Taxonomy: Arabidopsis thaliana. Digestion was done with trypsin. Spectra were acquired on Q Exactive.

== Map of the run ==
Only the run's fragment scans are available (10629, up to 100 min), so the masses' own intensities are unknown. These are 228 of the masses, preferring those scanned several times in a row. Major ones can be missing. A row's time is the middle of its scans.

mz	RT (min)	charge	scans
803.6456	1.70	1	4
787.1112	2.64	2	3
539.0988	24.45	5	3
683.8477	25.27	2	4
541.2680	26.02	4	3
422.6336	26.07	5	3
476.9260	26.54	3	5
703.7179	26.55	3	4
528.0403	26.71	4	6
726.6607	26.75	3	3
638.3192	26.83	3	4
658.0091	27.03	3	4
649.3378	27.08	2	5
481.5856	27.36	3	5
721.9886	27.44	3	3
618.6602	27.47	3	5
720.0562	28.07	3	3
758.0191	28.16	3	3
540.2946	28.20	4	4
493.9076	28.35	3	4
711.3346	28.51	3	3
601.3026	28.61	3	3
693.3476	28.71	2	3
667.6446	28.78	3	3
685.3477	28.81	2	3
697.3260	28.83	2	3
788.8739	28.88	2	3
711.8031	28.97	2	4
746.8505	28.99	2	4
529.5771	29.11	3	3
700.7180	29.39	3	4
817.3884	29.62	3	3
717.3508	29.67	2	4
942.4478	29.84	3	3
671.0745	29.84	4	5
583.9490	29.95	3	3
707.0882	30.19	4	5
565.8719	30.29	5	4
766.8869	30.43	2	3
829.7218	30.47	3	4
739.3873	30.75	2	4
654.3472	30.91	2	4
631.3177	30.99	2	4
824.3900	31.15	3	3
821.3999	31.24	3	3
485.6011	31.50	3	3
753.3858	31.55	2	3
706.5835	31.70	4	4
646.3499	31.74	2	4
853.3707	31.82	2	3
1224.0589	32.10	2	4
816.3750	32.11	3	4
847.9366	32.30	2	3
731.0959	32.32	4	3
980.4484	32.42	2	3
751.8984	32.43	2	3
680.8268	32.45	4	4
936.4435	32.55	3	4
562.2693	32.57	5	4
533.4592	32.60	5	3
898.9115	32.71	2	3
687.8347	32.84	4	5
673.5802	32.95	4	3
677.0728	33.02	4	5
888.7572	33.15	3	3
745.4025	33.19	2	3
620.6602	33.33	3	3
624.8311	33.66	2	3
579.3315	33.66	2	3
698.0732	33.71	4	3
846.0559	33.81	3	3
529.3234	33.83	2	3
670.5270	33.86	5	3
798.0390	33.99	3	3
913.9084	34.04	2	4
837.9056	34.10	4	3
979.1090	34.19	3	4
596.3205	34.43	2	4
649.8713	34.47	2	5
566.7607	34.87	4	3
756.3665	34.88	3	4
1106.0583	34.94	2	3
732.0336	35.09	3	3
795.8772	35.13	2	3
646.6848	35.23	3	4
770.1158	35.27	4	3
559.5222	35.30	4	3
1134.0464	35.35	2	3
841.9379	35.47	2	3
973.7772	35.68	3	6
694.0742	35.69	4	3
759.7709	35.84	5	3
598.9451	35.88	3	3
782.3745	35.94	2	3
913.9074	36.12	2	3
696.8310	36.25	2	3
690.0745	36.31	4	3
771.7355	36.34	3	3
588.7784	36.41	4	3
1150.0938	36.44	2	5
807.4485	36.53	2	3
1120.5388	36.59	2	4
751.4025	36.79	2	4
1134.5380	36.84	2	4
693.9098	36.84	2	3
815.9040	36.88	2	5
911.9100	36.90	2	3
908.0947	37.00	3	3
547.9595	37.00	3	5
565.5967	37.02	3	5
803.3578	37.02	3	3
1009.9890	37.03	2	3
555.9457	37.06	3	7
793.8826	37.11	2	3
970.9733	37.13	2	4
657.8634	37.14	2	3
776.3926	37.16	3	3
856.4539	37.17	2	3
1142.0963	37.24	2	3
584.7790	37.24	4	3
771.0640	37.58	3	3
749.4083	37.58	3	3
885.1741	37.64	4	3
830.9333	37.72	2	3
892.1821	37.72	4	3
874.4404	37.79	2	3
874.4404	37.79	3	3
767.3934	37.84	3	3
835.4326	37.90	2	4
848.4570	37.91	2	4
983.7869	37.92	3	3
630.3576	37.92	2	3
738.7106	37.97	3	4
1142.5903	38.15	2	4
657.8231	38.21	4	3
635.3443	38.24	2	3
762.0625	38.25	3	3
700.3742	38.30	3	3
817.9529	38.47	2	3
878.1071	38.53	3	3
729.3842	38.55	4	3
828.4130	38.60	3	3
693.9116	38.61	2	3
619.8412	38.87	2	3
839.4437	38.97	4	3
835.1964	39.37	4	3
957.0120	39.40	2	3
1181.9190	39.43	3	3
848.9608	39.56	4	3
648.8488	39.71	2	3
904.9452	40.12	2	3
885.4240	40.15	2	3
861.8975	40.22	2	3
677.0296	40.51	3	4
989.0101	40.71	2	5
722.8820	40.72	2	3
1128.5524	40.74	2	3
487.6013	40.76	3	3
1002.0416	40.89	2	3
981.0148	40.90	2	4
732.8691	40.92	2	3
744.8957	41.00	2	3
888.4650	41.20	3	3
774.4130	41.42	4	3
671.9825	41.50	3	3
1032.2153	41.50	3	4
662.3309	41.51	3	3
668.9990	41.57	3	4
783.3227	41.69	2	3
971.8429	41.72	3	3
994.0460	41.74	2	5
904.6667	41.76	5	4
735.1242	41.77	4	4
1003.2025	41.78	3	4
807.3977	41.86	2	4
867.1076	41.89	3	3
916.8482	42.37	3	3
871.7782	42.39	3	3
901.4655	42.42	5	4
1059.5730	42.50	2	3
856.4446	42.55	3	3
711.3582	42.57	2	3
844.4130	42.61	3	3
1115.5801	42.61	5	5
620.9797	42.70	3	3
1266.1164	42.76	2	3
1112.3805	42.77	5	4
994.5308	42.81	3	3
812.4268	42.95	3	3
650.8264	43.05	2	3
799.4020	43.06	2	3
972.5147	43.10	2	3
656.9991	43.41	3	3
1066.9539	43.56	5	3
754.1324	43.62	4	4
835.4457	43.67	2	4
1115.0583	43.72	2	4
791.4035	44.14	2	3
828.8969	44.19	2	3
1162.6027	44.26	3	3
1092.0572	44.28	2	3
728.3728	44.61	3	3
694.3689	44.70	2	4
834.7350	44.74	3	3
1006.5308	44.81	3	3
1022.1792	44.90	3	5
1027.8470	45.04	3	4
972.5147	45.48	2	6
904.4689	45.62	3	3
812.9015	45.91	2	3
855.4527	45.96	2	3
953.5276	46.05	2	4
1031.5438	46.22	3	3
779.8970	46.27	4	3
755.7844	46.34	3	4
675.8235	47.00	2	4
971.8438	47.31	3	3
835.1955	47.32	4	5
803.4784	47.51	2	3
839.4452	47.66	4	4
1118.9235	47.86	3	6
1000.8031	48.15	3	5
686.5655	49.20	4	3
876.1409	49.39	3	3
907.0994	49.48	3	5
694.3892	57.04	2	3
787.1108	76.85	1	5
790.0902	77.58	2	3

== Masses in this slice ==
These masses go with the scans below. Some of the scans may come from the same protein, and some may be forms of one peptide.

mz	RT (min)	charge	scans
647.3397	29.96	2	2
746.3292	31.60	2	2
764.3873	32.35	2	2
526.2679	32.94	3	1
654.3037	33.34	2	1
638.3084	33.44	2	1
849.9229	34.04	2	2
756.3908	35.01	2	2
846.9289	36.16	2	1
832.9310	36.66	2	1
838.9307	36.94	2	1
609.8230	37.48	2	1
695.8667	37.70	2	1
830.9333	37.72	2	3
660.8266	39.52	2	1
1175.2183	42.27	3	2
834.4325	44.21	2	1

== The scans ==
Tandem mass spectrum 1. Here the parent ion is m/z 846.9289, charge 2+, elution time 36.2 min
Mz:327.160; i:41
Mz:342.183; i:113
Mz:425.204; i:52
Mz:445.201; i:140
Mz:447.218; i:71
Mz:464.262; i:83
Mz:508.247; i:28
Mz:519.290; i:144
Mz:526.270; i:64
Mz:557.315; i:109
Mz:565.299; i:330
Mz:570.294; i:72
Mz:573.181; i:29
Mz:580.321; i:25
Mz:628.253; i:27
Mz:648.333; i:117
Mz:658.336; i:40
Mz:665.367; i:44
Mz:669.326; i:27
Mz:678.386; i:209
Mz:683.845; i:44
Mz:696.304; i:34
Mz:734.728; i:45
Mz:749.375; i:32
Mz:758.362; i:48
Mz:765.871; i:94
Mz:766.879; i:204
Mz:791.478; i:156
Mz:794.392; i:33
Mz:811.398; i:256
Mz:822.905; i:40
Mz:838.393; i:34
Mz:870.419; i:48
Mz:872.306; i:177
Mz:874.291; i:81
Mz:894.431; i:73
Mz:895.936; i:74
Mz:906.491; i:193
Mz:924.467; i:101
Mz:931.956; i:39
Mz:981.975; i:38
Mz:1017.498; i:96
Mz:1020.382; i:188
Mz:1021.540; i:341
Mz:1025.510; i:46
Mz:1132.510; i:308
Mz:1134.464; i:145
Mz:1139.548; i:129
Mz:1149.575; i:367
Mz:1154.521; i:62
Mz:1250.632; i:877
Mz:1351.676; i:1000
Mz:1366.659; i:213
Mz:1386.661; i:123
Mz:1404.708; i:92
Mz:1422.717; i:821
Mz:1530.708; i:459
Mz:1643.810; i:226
Putative peptide: AAQATTQDDLLTW[+31.9898]VK (prob. 85%); or another sequence or form (prob. 15%)
From: Probable lactoylglutathione lyase, chloroplastic (At1g67280, Q8W593)
Assignments:
1351.676,y11
1250.632,y10
1422.717,y12
1149.575,y9
1021.540,y8
565.299,y4
811.398,y14++
678.386,y5
766.879,y13-H2O++
906.491,y7
791.478,y6
342.183,b4
1404.708,y12-H2O
447.218,y3-NH3
526.270,b6-H2O

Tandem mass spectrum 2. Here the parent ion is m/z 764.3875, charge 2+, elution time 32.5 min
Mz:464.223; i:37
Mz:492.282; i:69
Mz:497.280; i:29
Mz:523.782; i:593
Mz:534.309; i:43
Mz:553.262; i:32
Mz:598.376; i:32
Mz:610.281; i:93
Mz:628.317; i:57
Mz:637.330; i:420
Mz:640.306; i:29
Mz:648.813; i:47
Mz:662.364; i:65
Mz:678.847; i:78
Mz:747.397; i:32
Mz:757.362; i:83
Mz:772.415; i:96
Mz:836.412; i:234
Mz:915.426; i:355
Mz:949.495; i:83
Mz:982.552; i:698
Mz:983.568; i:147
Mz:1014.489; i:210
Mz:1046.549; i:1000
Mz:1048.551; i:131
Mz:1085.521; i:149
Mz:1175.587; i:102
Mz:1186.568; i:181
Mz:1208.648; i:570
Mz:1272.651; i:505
Putative peptide: GPTPEPLC[+71.0371]QVM[+15.9949]LR (prob. 90%)
From: Probable lactoylglutathione lyase, chloroplastic (At1g67280, Q8W593)
Assignments:
1046.549,y8
982.552,y8-CH4SO
523.782,y8++
1208.648,y10-CH4SO
1272.651,y10
836.412,y6
1175.587,y9
772.415,y6-CH4SO
949.495,y7
678.847,y11-NH3++
662.364,y5
628.317,y10-NH3++
534.309,y4
464.223,b5-H2O

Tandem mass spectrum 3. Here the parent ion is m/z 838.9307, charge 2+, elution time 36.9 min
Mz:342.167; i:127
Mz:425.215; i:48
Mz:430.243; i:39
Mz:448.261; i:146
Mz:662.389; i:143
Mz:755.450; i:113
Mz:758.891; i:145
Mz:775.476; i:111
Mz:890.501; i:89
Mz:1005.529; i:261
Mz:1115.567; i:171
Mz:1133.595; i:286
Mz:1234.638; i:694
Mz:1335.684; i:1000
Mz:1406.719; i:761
Compared with scan 1, this peptide measures about 16.00 Da lighter. Moved by the same mass: scan 1's y5 to 662.389, y6 to 775.476, y7 to 890.501, y8 to 1005.529, y9 to 1133.595.
Putative peptide: AAQATTQDDLLTW[+15.9949]VK (prob. 70%); or another sequence or form (prob. 30%)
From: Probable lactoylglutathione lyase, chloroplastic (At1g67280, Q8W593), if the peptide is right
Assignments:
1335.684,y11
1406.719,y12
1234.638,y10
1133.595,y9
1005.529,y8
1115.567,y9-H2O
448.261,y3
758.891,y13-H2O++
662.389,y5
775.476,y6
890.501,y7
425.215,b5-H2O

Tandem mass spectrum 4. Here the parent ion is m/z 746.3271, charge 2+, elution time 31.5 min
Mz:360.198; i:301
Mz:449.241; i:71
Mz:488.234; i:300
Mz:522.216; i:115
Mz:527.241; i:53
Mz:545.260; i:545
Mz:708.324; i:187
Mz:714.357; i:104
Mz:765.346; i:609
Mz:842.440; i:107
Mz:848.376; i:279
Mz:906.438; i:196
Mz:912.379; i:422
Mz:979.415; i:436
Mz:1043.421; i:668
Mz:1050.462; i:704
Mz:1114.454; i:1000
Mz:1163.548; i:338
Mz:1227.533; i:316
Putative peptide: YTIAMM[+15.9949]GYGPEDK (prob. 99%)
From: Probable lactoylglutathione lyase, chloroplastic (At1g67280, Q8W593)
Assignments:
1114.454,y10
1050.462,y10-CH4SO
1043.421,y9
765.346,y7
545.260,y5
912.379,y8
1163.548,y11-CH4SO
1227.533,y11
360.198,b3-H2O
488.234,y4
848.376,y8-CH4SO
708.324,y6
522.216,y9++
449.241,b4
527.241,y5-H2O

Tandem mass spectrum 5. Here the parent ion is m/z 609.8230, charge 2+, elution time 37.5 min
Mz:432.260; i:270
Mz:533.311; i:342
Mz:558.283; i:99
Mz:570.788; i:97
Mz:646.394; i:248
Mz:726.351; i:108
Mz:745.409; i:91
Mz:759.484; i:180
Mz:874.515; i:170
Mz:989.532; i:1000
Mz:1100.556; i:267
Putative peptide: TQDDLLTWVK (prob. 99%)
From: Probable lactoylglutathione lyase, chloroplastic (At1g67280, Q8W593)
Assignments:
989.532,y8
533.311,y4
432.260,y3
1100.556,y9-NH3
646.394,y5
759.484,y6
874.515,y7

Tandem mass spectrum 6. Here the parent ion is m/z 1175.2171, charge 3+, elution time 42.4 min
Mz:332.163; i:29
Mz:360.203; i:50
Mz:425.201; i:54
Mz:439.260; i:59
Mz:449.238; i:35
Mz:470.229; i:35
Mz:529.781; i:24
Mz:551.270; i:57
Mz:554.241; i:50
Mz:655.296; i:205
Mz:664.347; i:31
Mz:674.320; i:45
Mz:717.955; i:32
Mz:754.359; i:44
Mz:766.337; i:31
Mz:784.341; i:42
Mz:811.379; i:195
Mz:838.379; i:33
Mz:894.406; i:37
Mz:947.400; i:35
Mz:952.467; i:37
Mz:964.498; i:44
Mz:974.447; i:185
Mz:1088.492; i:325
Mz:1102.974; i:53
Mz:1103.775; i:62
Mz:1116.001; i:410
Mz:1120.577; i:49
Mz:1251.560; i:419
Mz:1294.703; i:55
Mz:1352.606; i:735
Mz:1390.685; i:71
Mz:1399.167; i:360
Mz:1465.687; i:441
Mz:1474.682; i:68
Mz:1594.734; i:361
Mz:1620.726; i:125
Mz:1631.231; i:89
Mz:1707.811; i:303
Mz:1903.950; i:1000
Putative peptide: YTIAM[+15.9949]MGYGPEDKFPVLELTYNYGVTEYDK (prob. 55%); or YTIAMM[+15.9949]GYGPEDKFPVLELTYNYGVTEYDK (prob. 40%)
The site of the modification is ambiguous.
From: Probable lactoylglutathione lyase, chloroplastic (At1g67280, Q8W593)
Assignments for the leading candidate:
1903.950,y16
1352.606,y11
1465.687,y12
1251.560,y10
1594.734,y13
1399.167,y24++
1088.492,y9
1707.811,y14
655.296,y5
811.379,y7
974.447,y8
1620.726,b14
425.201,y3
554.241,y4
754.359,y6
784.341,b7
952.467,y16++
947.400,b8
449.238,b4
766.337,b7-H2O
332.163,IAM[+15.9949] internal

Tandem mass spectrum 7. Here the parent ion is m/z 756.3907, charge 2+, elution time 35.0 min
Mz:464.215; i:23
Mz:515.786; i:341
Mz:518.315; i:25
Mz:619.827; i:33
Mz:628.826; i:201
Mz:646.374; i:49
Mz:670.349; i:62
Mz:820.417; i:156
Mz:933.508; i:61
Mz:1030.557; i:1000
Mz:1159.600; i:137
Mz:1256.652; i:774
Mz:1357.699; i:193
Compared with scan 2, the neutral mass is about 15.99 Da lighter. Shifted by that mass: that scan's y4 to 518.315, y5 to 646.374, y6 to 820.417, y7 to 933.508, y8 to 1030.557.
Putative peptide: GPTPEPLC[+71.0371]QVMLR (prob. 90%)
From: Probable lactoylglutathione lyase, chloroplastic (At1g67280, Q8W593)
Assignments:
1030.557,y8
1256.652,y10
515.786,y8++
628.826,y10++
1357.699,y11
820.417,y6
1159.600,y9
670.349,y11-H2O++
933.508,y7
646.374,y5
619.827,y10-H2O++
518.315,y4
464.215,b5-H2O

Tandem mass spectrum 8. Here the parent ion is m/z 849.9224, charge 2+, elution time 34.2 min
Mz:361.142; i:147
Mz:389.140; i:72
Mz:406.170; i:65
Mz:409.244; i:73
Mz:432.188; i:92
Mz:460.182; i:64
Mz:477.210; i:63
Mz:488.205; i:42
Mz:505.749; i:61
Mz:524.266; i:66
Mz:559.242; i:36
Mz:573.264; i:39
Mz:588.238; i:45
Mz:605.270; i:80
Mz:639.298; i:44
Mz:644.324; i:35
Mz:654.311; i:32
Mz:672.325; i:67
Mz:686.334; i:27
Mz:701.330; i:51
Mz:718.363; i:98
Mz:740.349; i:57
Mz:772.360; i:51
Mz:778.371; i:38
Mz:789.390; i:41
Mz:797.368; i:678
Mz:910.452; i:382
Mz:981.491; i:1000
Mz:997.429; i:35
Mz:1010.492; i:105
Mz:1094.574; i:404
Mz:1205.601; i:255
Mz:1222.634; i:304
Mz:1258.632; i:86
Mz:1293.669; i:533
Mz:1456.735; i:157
Putative peptide: GNAYAQIAIGTDDVYK (prob. 99%)
From: Probable lactoylglutathione lyase, chloroplastic (At1g67280, Q8W593) (or a close relative)
Assignments:
981.491,y9
797.368,y7
1293.669,y12
1094.574,y10
910.452,y8
1222.634,y11
1205.601,y11-NH3
1456.735,y13
605.270,b6
409.244,y3
524.266,y4
406.170,b4
460.182,b5-NH3
477.210,b5
740.349,y6
772.360,b8-NH3
701.330,b7-NH3
588.238,b6-NH3
639.298,y5
789.390,b8

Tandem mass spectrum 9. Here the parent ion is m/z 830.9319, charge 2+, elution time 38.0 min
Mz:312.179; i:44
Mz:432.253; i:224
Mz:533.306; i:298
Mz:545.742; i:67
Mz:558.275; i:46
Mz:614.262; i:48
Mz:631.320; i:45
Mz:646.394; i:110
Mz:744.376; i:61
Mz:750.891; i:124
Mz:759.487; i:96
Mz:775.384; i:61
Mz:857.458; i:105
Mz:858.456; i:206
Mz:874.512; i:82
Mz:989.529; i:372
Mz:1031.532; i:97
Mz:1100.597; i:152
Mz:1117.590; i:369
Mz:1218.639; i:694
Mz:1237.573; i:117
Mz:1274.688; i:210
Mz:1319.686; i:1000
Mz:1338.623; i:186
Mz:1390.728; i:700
Compared with scan 1, this peptide measures about 31.99 Da lighter. Moved by the same mass: scan 1's y4 to 533.306, y5 to 646.394, y6 to 759.487, y7 to 874.512, y8 to 989.529.
Putative peptide: AAQATTQDDLLTWVK (prob. 99%)
From: Probable lactoylglutathione lyase, chloroplastic (At1g67280, Q8W593)
Assignments:
1319.686,y11
1390.728,y12
1218.639,y10
989.529,y8
1117.590,y9
533.306,y4
432.253,y3
750.891,y13-H2O++
646.394,y5
759.487,y6
874.512,y7

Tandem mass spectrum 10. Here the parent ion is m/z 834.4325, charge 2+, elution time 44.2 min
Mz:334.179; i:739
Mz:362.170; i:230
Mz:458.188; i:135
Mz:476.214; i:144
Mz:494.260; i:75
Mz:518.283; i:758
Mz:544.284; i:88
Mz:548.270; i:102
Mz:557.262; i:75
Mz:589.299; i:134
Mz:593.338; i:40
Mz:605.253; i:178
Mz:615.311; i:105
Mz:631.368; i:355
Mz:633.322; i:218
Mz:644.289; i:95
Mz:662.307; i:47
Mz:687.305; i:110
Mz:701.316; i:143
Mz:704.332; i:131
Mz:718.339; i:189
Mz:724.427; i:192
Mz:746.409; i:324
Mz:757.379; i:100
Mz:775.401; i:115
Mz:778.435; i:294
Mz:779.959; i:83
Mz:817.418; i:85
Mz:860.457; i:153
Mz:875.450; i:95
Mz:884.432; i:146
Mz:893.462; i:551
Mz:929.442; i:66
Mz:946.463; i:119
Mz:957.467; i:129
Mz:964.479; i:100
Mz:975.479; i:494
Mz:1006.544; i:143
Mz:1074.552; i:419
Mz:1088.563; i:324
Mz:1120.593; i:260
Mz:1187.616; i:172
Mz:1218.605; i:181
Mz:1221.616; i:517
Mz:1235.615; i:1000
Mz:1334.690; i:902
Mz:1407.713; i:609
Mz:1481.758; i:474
Putative peptide: SVFVDNIDFLKELE (prob. 99%)
From: Probable lactoylglutathione lyase, chloroplastic (At1g67280, Q8W593)
Assignments:
1235.615,y10
1334.690,y11
518.283,y4
334.179,b3
1407.713,b12
893.462,y7
1481.758,y12
631.368,y5
778.435,y6
1120.593,y9
362.170,FVD internal
1218.605,y10-NH3
476.214,FVDN internal
1006.544,y8
458.188,DNID internal
775.401,b7
548.270,b5
757.379,b7-H2O
875.450,y7-H2O
662.307,b6

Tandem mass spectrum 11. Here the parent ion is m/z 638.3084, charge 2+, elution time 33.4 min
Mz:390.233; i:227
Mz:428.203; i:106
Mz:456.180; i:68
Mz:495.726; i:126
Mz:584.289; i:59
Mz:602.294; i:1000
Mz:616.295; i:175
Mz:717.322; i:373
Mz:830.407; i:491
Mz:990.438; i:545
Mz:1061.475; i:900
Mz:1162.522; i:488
Putative peptide: ITAC[+57.0215]LDPDGWK (prob. 99%)
From: Probable lactoylglutathione lyase, chloroplastic (At1g67280, Q8W593)
Assignments:
602.294,y5
1061.475,y9
990.438,y8
830.407,y7
1162.522,y10
717.322,y6
495.726,y8++
584.289,y5-H2O

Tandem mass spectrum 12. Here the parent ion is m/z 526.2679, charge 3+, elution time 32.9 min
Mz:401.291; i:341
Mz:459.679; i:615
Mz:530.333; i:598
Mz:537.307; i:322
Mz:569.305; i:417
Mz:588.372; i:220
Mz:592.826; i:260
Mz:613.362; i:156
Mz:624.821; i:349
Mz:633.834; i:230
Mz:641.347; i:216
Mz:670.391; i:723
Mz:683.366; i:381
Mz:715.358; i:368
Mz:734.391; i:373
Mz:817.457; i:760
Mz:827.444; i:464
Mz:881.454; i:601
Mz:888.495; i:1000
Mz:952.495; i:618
Putative peptide: FYEK[+57.0215]AFGM[+15.9949]ELLR (prob. 70%); or another sequence or form (prob. 30%)
From: Probable lactoylglutathione lyase, chloroplastic (At1g67280, Q8W593), if the peptide is right
Assignments:
888.495,y8-CH4SO
817.457,y7-CH4SO
670.391,y6-CH4SO
952.495,y8
881.454,y7
530.333,y4
569.305,y9++
683.366,y11-CH4SO++
734.391,y6
715.358,y11++
624.821,y10-H2O++
401.291,y3
633.834,y10++

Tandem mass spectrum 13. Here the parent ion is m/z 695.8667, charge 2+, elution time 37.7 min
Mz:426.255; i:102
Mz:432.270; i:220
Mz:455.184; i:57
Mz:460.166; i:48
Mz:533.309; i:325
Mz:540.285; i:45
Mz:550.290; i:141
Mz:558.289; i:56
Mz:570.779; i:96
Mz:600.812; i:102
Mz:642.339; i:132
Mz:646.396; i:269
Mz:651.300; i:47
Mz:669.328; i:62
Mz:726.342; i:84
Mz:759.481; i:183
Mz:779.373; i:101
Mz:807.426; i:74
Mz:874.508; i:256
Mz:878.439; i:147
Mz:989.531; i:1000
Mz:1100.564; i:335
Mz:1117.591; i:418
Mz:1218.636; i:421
Against scan 5, this peptide measures about 172.09 Da heavier. Shared peaks include scan 5's y4, y5, y6, y7 and y8.
Putative peptide: ATTQDDLLTWVK (prob. 99%)
From: Probable lactoylglutathione lyase, chloroplastic (At1g67280, Q8W593)
Assignments:
989.531,y8
1218.636,y10
1117.591,y9
1100.564,y9-NH3
533.309,y4
646.396,y5
874.508,y7
759.481,y6
550.290,y9-H2O++
600.812,y10-H2O++
460.166,TQDD internal

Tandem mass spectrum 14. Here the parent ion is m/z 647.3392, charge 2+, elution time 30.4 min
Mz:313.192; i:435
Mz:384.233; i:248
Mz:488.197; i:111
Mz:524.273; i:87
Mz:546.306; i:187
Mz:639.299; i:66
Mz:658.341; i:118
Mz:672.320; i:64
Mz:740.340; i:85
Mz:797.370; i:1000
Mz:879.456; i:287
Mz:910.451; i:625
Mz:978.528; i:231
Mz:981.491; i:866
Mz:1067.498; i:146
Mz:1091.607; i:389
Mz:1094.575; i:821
Against scan 8, this peptide measures about 405.17 Da lighter. The peaks in common include that scan's y4, y5, y7, y8, y9 and y10.
Putative peptide: AQIAIGTDDVYK (prob. 99%)
From: Probable lactoylglutathione lyase, chloroplastic (At1g67280, Q8W593) (or a close relative)
Assignments:
797.370,y7
981.491,y9
1094.575,y10
910.451,y8
313.192,b3
524.273,y4
639.299,y5

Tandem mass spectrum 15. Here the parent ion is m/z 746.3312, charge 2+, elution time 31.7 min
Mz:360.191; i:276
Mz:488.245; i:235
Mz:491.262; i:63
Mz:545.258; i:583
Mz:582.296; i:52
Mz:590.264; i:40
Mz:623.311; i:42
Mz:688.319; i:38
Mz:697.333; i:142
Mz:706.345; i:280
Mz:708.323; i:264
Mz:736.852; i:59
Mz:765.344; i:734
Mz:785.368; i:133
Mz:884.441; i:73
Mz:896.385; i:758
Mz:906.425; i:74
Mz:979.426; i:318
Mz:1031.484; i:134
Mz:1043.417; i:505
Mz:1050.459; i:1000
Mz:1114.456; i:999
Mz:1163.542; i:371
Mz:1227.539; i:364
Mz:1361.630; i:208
The same precursor as scan 4 and at about the same time. A modification may sit on another residue here, which would move the fragments between the two sites. Recurring here: that scan's y5, y6, y7, y9, y10 and y11.
Putative peptide: YTIAM[+15.9949]MGYGPEDK (prob. 98%)
From: Probable lactoylglutathione lyase, chloroplastic (At1g67280, Q8W593)
Assignments:
1050.459,y10-CH4SO
1114.456,y10
896.385,y8
765.344,y7
545.258,y5
1043.417,y9
1163.542,y11-CH4SO
1227.539,y11
979.426,y9-CH4SO
360.191,b3-H2O
708.323,y6

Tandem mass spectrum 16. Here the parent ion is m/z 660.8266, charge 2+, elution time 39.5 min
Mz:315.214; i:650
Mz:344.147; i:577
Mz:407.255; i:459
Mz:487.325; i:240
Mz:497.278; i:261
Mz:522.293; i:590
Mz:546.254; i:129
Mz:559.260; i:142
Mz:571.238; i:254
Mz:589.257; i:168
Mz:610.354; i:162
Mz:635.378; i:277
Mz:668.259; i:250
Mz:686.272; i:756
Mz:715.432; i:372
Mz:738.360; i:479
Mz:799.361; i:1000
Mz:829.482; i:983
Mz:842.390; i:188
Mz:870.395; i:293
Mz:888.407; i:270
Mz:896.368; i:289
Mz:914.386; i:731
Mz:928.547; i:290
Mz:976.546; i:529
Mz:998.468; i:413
Putative peptide: SVFVDNIDFLK with an aluminium ion in place of three protons (+23.958 Da); the site is not settled (prob. 40%); or another sequence or form (prob. 60%)
From: Probable lactoylglutathione lyase, chloroplastic (At1g67280, Q8W593), if the peptide is right
Assignments:
799.361,b7
686.272,b6
914.386,b8
522.293,y4
870.395,y7-H2O
896.368,b8-H2O
635.378,y5
888.407,y7
668.259,b6-H2O
559.260,y9-NH3++

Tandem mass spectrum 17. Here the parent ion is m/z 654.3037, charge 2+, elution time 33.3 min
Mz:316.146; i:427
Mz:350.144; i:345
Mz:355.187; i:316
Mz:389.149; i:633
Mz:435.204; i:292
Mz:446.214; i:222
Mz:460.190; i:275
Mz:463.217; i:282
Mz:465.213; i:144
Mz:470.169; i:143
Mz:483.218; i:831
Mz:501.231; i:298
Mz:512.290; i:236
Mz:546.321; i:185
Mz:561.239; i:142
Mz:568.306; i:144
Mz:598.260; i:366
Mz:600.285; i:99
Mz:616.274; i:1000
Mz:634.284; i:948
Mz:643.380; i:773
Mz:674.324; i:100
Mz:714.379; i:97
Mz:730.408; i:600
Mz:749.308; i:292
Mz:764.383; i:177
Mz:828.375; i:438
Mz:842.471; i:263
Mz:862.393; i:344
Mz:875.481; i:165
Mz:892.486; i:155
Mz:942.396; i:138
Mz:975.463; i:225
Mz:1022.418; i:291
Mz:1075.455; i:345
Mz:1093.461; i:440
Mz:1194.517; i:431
Relative to scan 11, the neutral mass is about 31.99 Da heavier. Moved by the same mass: that scan's y5 to 634.284, y6 to 749.308, y7 to 862.393, y8 to 1022.418, y9 to 1093.461.
Putative peptide: ITAC[+57.0215]LDPDGW[+31.9898]K (prob. 85%); or another sequence or form (prob. 15%)
From: Probable lactoylglutathione lyase, chloroplastic (At1g67280, Q8W593)
Assignments:
616.274,y5-H2O
634.284,y5
389.149,C[+57.0215]LD internal
1093.461,y9
1194.517,y10
1075.455,y9-H2O
862.393,y7
749.308,y6
1022.418,y8
460.190,AC[+57.0215]LD internal
446.214,b4
674.324,b6

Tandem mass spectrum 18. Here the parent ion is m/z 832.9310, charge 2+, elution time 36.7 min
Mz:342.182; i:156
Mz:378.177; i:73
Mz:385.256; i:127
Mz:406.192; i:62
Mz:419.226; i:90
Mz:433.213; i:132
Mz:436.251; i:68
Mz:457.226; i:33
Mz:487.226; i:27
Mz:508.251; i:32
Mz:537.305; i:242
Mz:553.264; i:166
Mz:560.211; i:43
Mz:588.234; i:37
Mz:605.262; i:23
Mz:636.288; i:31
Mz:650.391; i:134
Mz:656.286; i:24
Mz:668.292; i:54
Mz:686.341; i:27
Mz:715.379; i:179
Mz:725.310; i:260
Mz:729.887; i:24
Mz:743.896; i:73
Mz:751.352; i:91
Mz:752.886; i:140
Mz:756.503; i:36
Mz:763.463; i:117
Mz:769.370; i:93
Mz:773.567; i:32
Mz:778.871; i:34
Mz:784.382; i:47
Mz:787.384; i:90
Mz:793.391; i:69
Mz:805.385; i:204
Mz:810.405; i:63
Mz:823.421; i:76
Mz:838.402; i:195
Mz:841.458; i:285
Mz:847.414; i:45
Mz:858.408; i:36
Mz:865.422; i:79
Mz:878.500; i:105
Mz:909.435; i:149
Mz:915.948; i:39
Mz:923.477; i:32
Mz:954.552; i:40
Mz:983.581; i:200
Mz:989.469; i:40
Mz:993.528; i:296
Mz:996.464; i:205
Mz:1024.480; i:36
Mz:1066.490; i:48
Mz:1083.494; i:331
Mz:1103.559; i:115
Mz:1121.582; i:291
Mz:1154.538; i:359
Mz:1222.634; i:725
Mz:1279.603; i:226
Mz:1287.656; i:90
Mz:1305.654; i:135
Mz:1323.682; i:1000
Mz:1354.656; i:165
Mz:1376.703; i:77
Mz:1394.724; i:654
Compared with scan 9, the neutral mass is about 4.00 Da heavier. Moved by the same mass: that scan's y3 to 436.251, y4 to 537.305, y5 to 650.391, y7 to 878.500, y8 to 993.528.
Putative peptide: AAQATTQDDLLTW[+3.9949]VK (prob. 90%)
From: Probable lactoylglutathione lyase, chloroplastic (At1g67280, Q8W593)
Assignments:
1323.682,y11
1222.634,y10
1394.724,y12
993.528,y8
1121.582,y9
537.305,y4
342.182,b4
752.886,y13-H2O++
1305.654,y11-H2O
650.391,y5
763.463,y6
1103.559,y9-H2O
878.500,y7
419.226,y3-NH3
1376.703,y12-H2O
436.251,y3

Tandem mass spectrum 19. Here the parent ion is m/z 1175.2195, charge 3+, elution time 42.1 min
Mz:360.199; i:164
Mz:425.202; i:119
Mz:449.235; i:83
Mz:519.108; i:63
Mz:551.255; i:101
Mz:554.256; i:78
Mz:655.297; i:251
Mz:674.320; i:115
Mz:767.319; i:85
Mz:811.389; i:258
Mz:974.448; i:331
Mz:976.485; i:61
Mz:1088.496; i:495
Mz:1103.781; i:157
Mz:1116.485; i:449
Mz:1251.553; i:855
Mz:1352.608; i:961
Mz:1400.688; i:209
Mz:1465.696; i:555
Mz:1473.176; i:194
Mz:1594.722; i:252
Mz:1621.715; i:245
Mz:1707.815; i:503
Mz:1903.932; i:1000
Putative peptide: YTIAMM[+15.9949]GYGPEDKFPVLELTYNYGVTEYDK (prob. 50%); or YTIAM[+15.9949]MGYGPEDKFPVLELTYNYGVTEYDK (prob. 35%)
The site of the modification is ambiguous.
From: Probable lactoylglutathione lyase, chloroplastic (At1g67280, Q8W593)
Assignments for the leading candidate:
1903.932,y16
1352.608,y11
1251.553,y10
1465.696,y12
1707.815,y14
1088.496,y9
974.448,y8
811.389,y7
1594.722,y13
655.297,y5
425.202,y3
449.235,b4
554.256,y4

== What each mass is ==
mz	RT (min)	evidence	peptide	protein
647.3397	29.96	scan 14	AQIAIGTDDVYK	At1g67280 (or a close relative)
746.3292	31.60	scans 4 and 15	YTIAMM[+15.9949]GYGPEDK	At1g67280
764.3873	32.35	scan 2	GPTPEPLC[+71.0371]QVM[+15.9949]LR	At1g67280
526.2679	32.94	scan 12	FYEK[+57.0215]AFGM[+15.9949]ELLR (uncertain)	At1g67280, if the peptide is right
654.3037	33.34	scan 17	ITAC[+57.0215]LDPDGW[+31.9898]K	At1g67280
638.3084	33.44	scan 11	ITAC[+57.0215]LDPDGWK	At1g67280
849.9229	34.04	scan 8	GNAYAQIAIGTDDVYK	At1g67280 (or a close relative)
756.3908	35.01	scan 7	GPTPEPLC[+71.0371]QVMLR	At1g67280
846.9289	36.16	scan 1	AAQATTQDDLLTW[+31.9898]VK	At1g67280
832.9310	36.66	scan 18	AAQATTQDDLLTW[+3.9949]VK	At1g67280
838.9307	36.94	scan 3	AAQATTQDDLLTW[+15.9949]VK (uncertain)	At1g67280, if the peptide is right
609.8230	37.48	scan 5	TQDDLLTWVK	At1g67280
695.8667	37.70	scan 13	ATTQDDLLTWVK	At1g67280
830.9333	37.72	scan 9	AAQATTQDDLLTWVK	At1g67280
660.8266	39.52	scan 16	SVFVDNIDFLK, carrying an aluminium ion in place of three protons (+23.958 Da) at an undetermined site (only a guess)	At1g67280, if the peptide is right
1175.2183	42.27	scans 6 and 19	YTIAM[+15.9949]MGYGPEDKFPVLELTYNYGVTEYDK (site uncertain)	At1g67280
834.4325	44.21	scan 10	SVFVDNIDFLKELE	At1g67280

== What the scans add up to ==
- Scans 1, 2, 4, 5, 6, 7, 8, 9, 10, 11, 13, 14, 15, 17, 18 and 19: 10 peptides of Probable lactoylglutathione lyase, chloroplastic (At1g67280, Q8W593). These scans cover residues 69-83, 213-225, 255-300 and 326-350 of its 350 residues. 2 of the peptides could also come from a close relative. Scans 3, 12 and 16 may belong here too.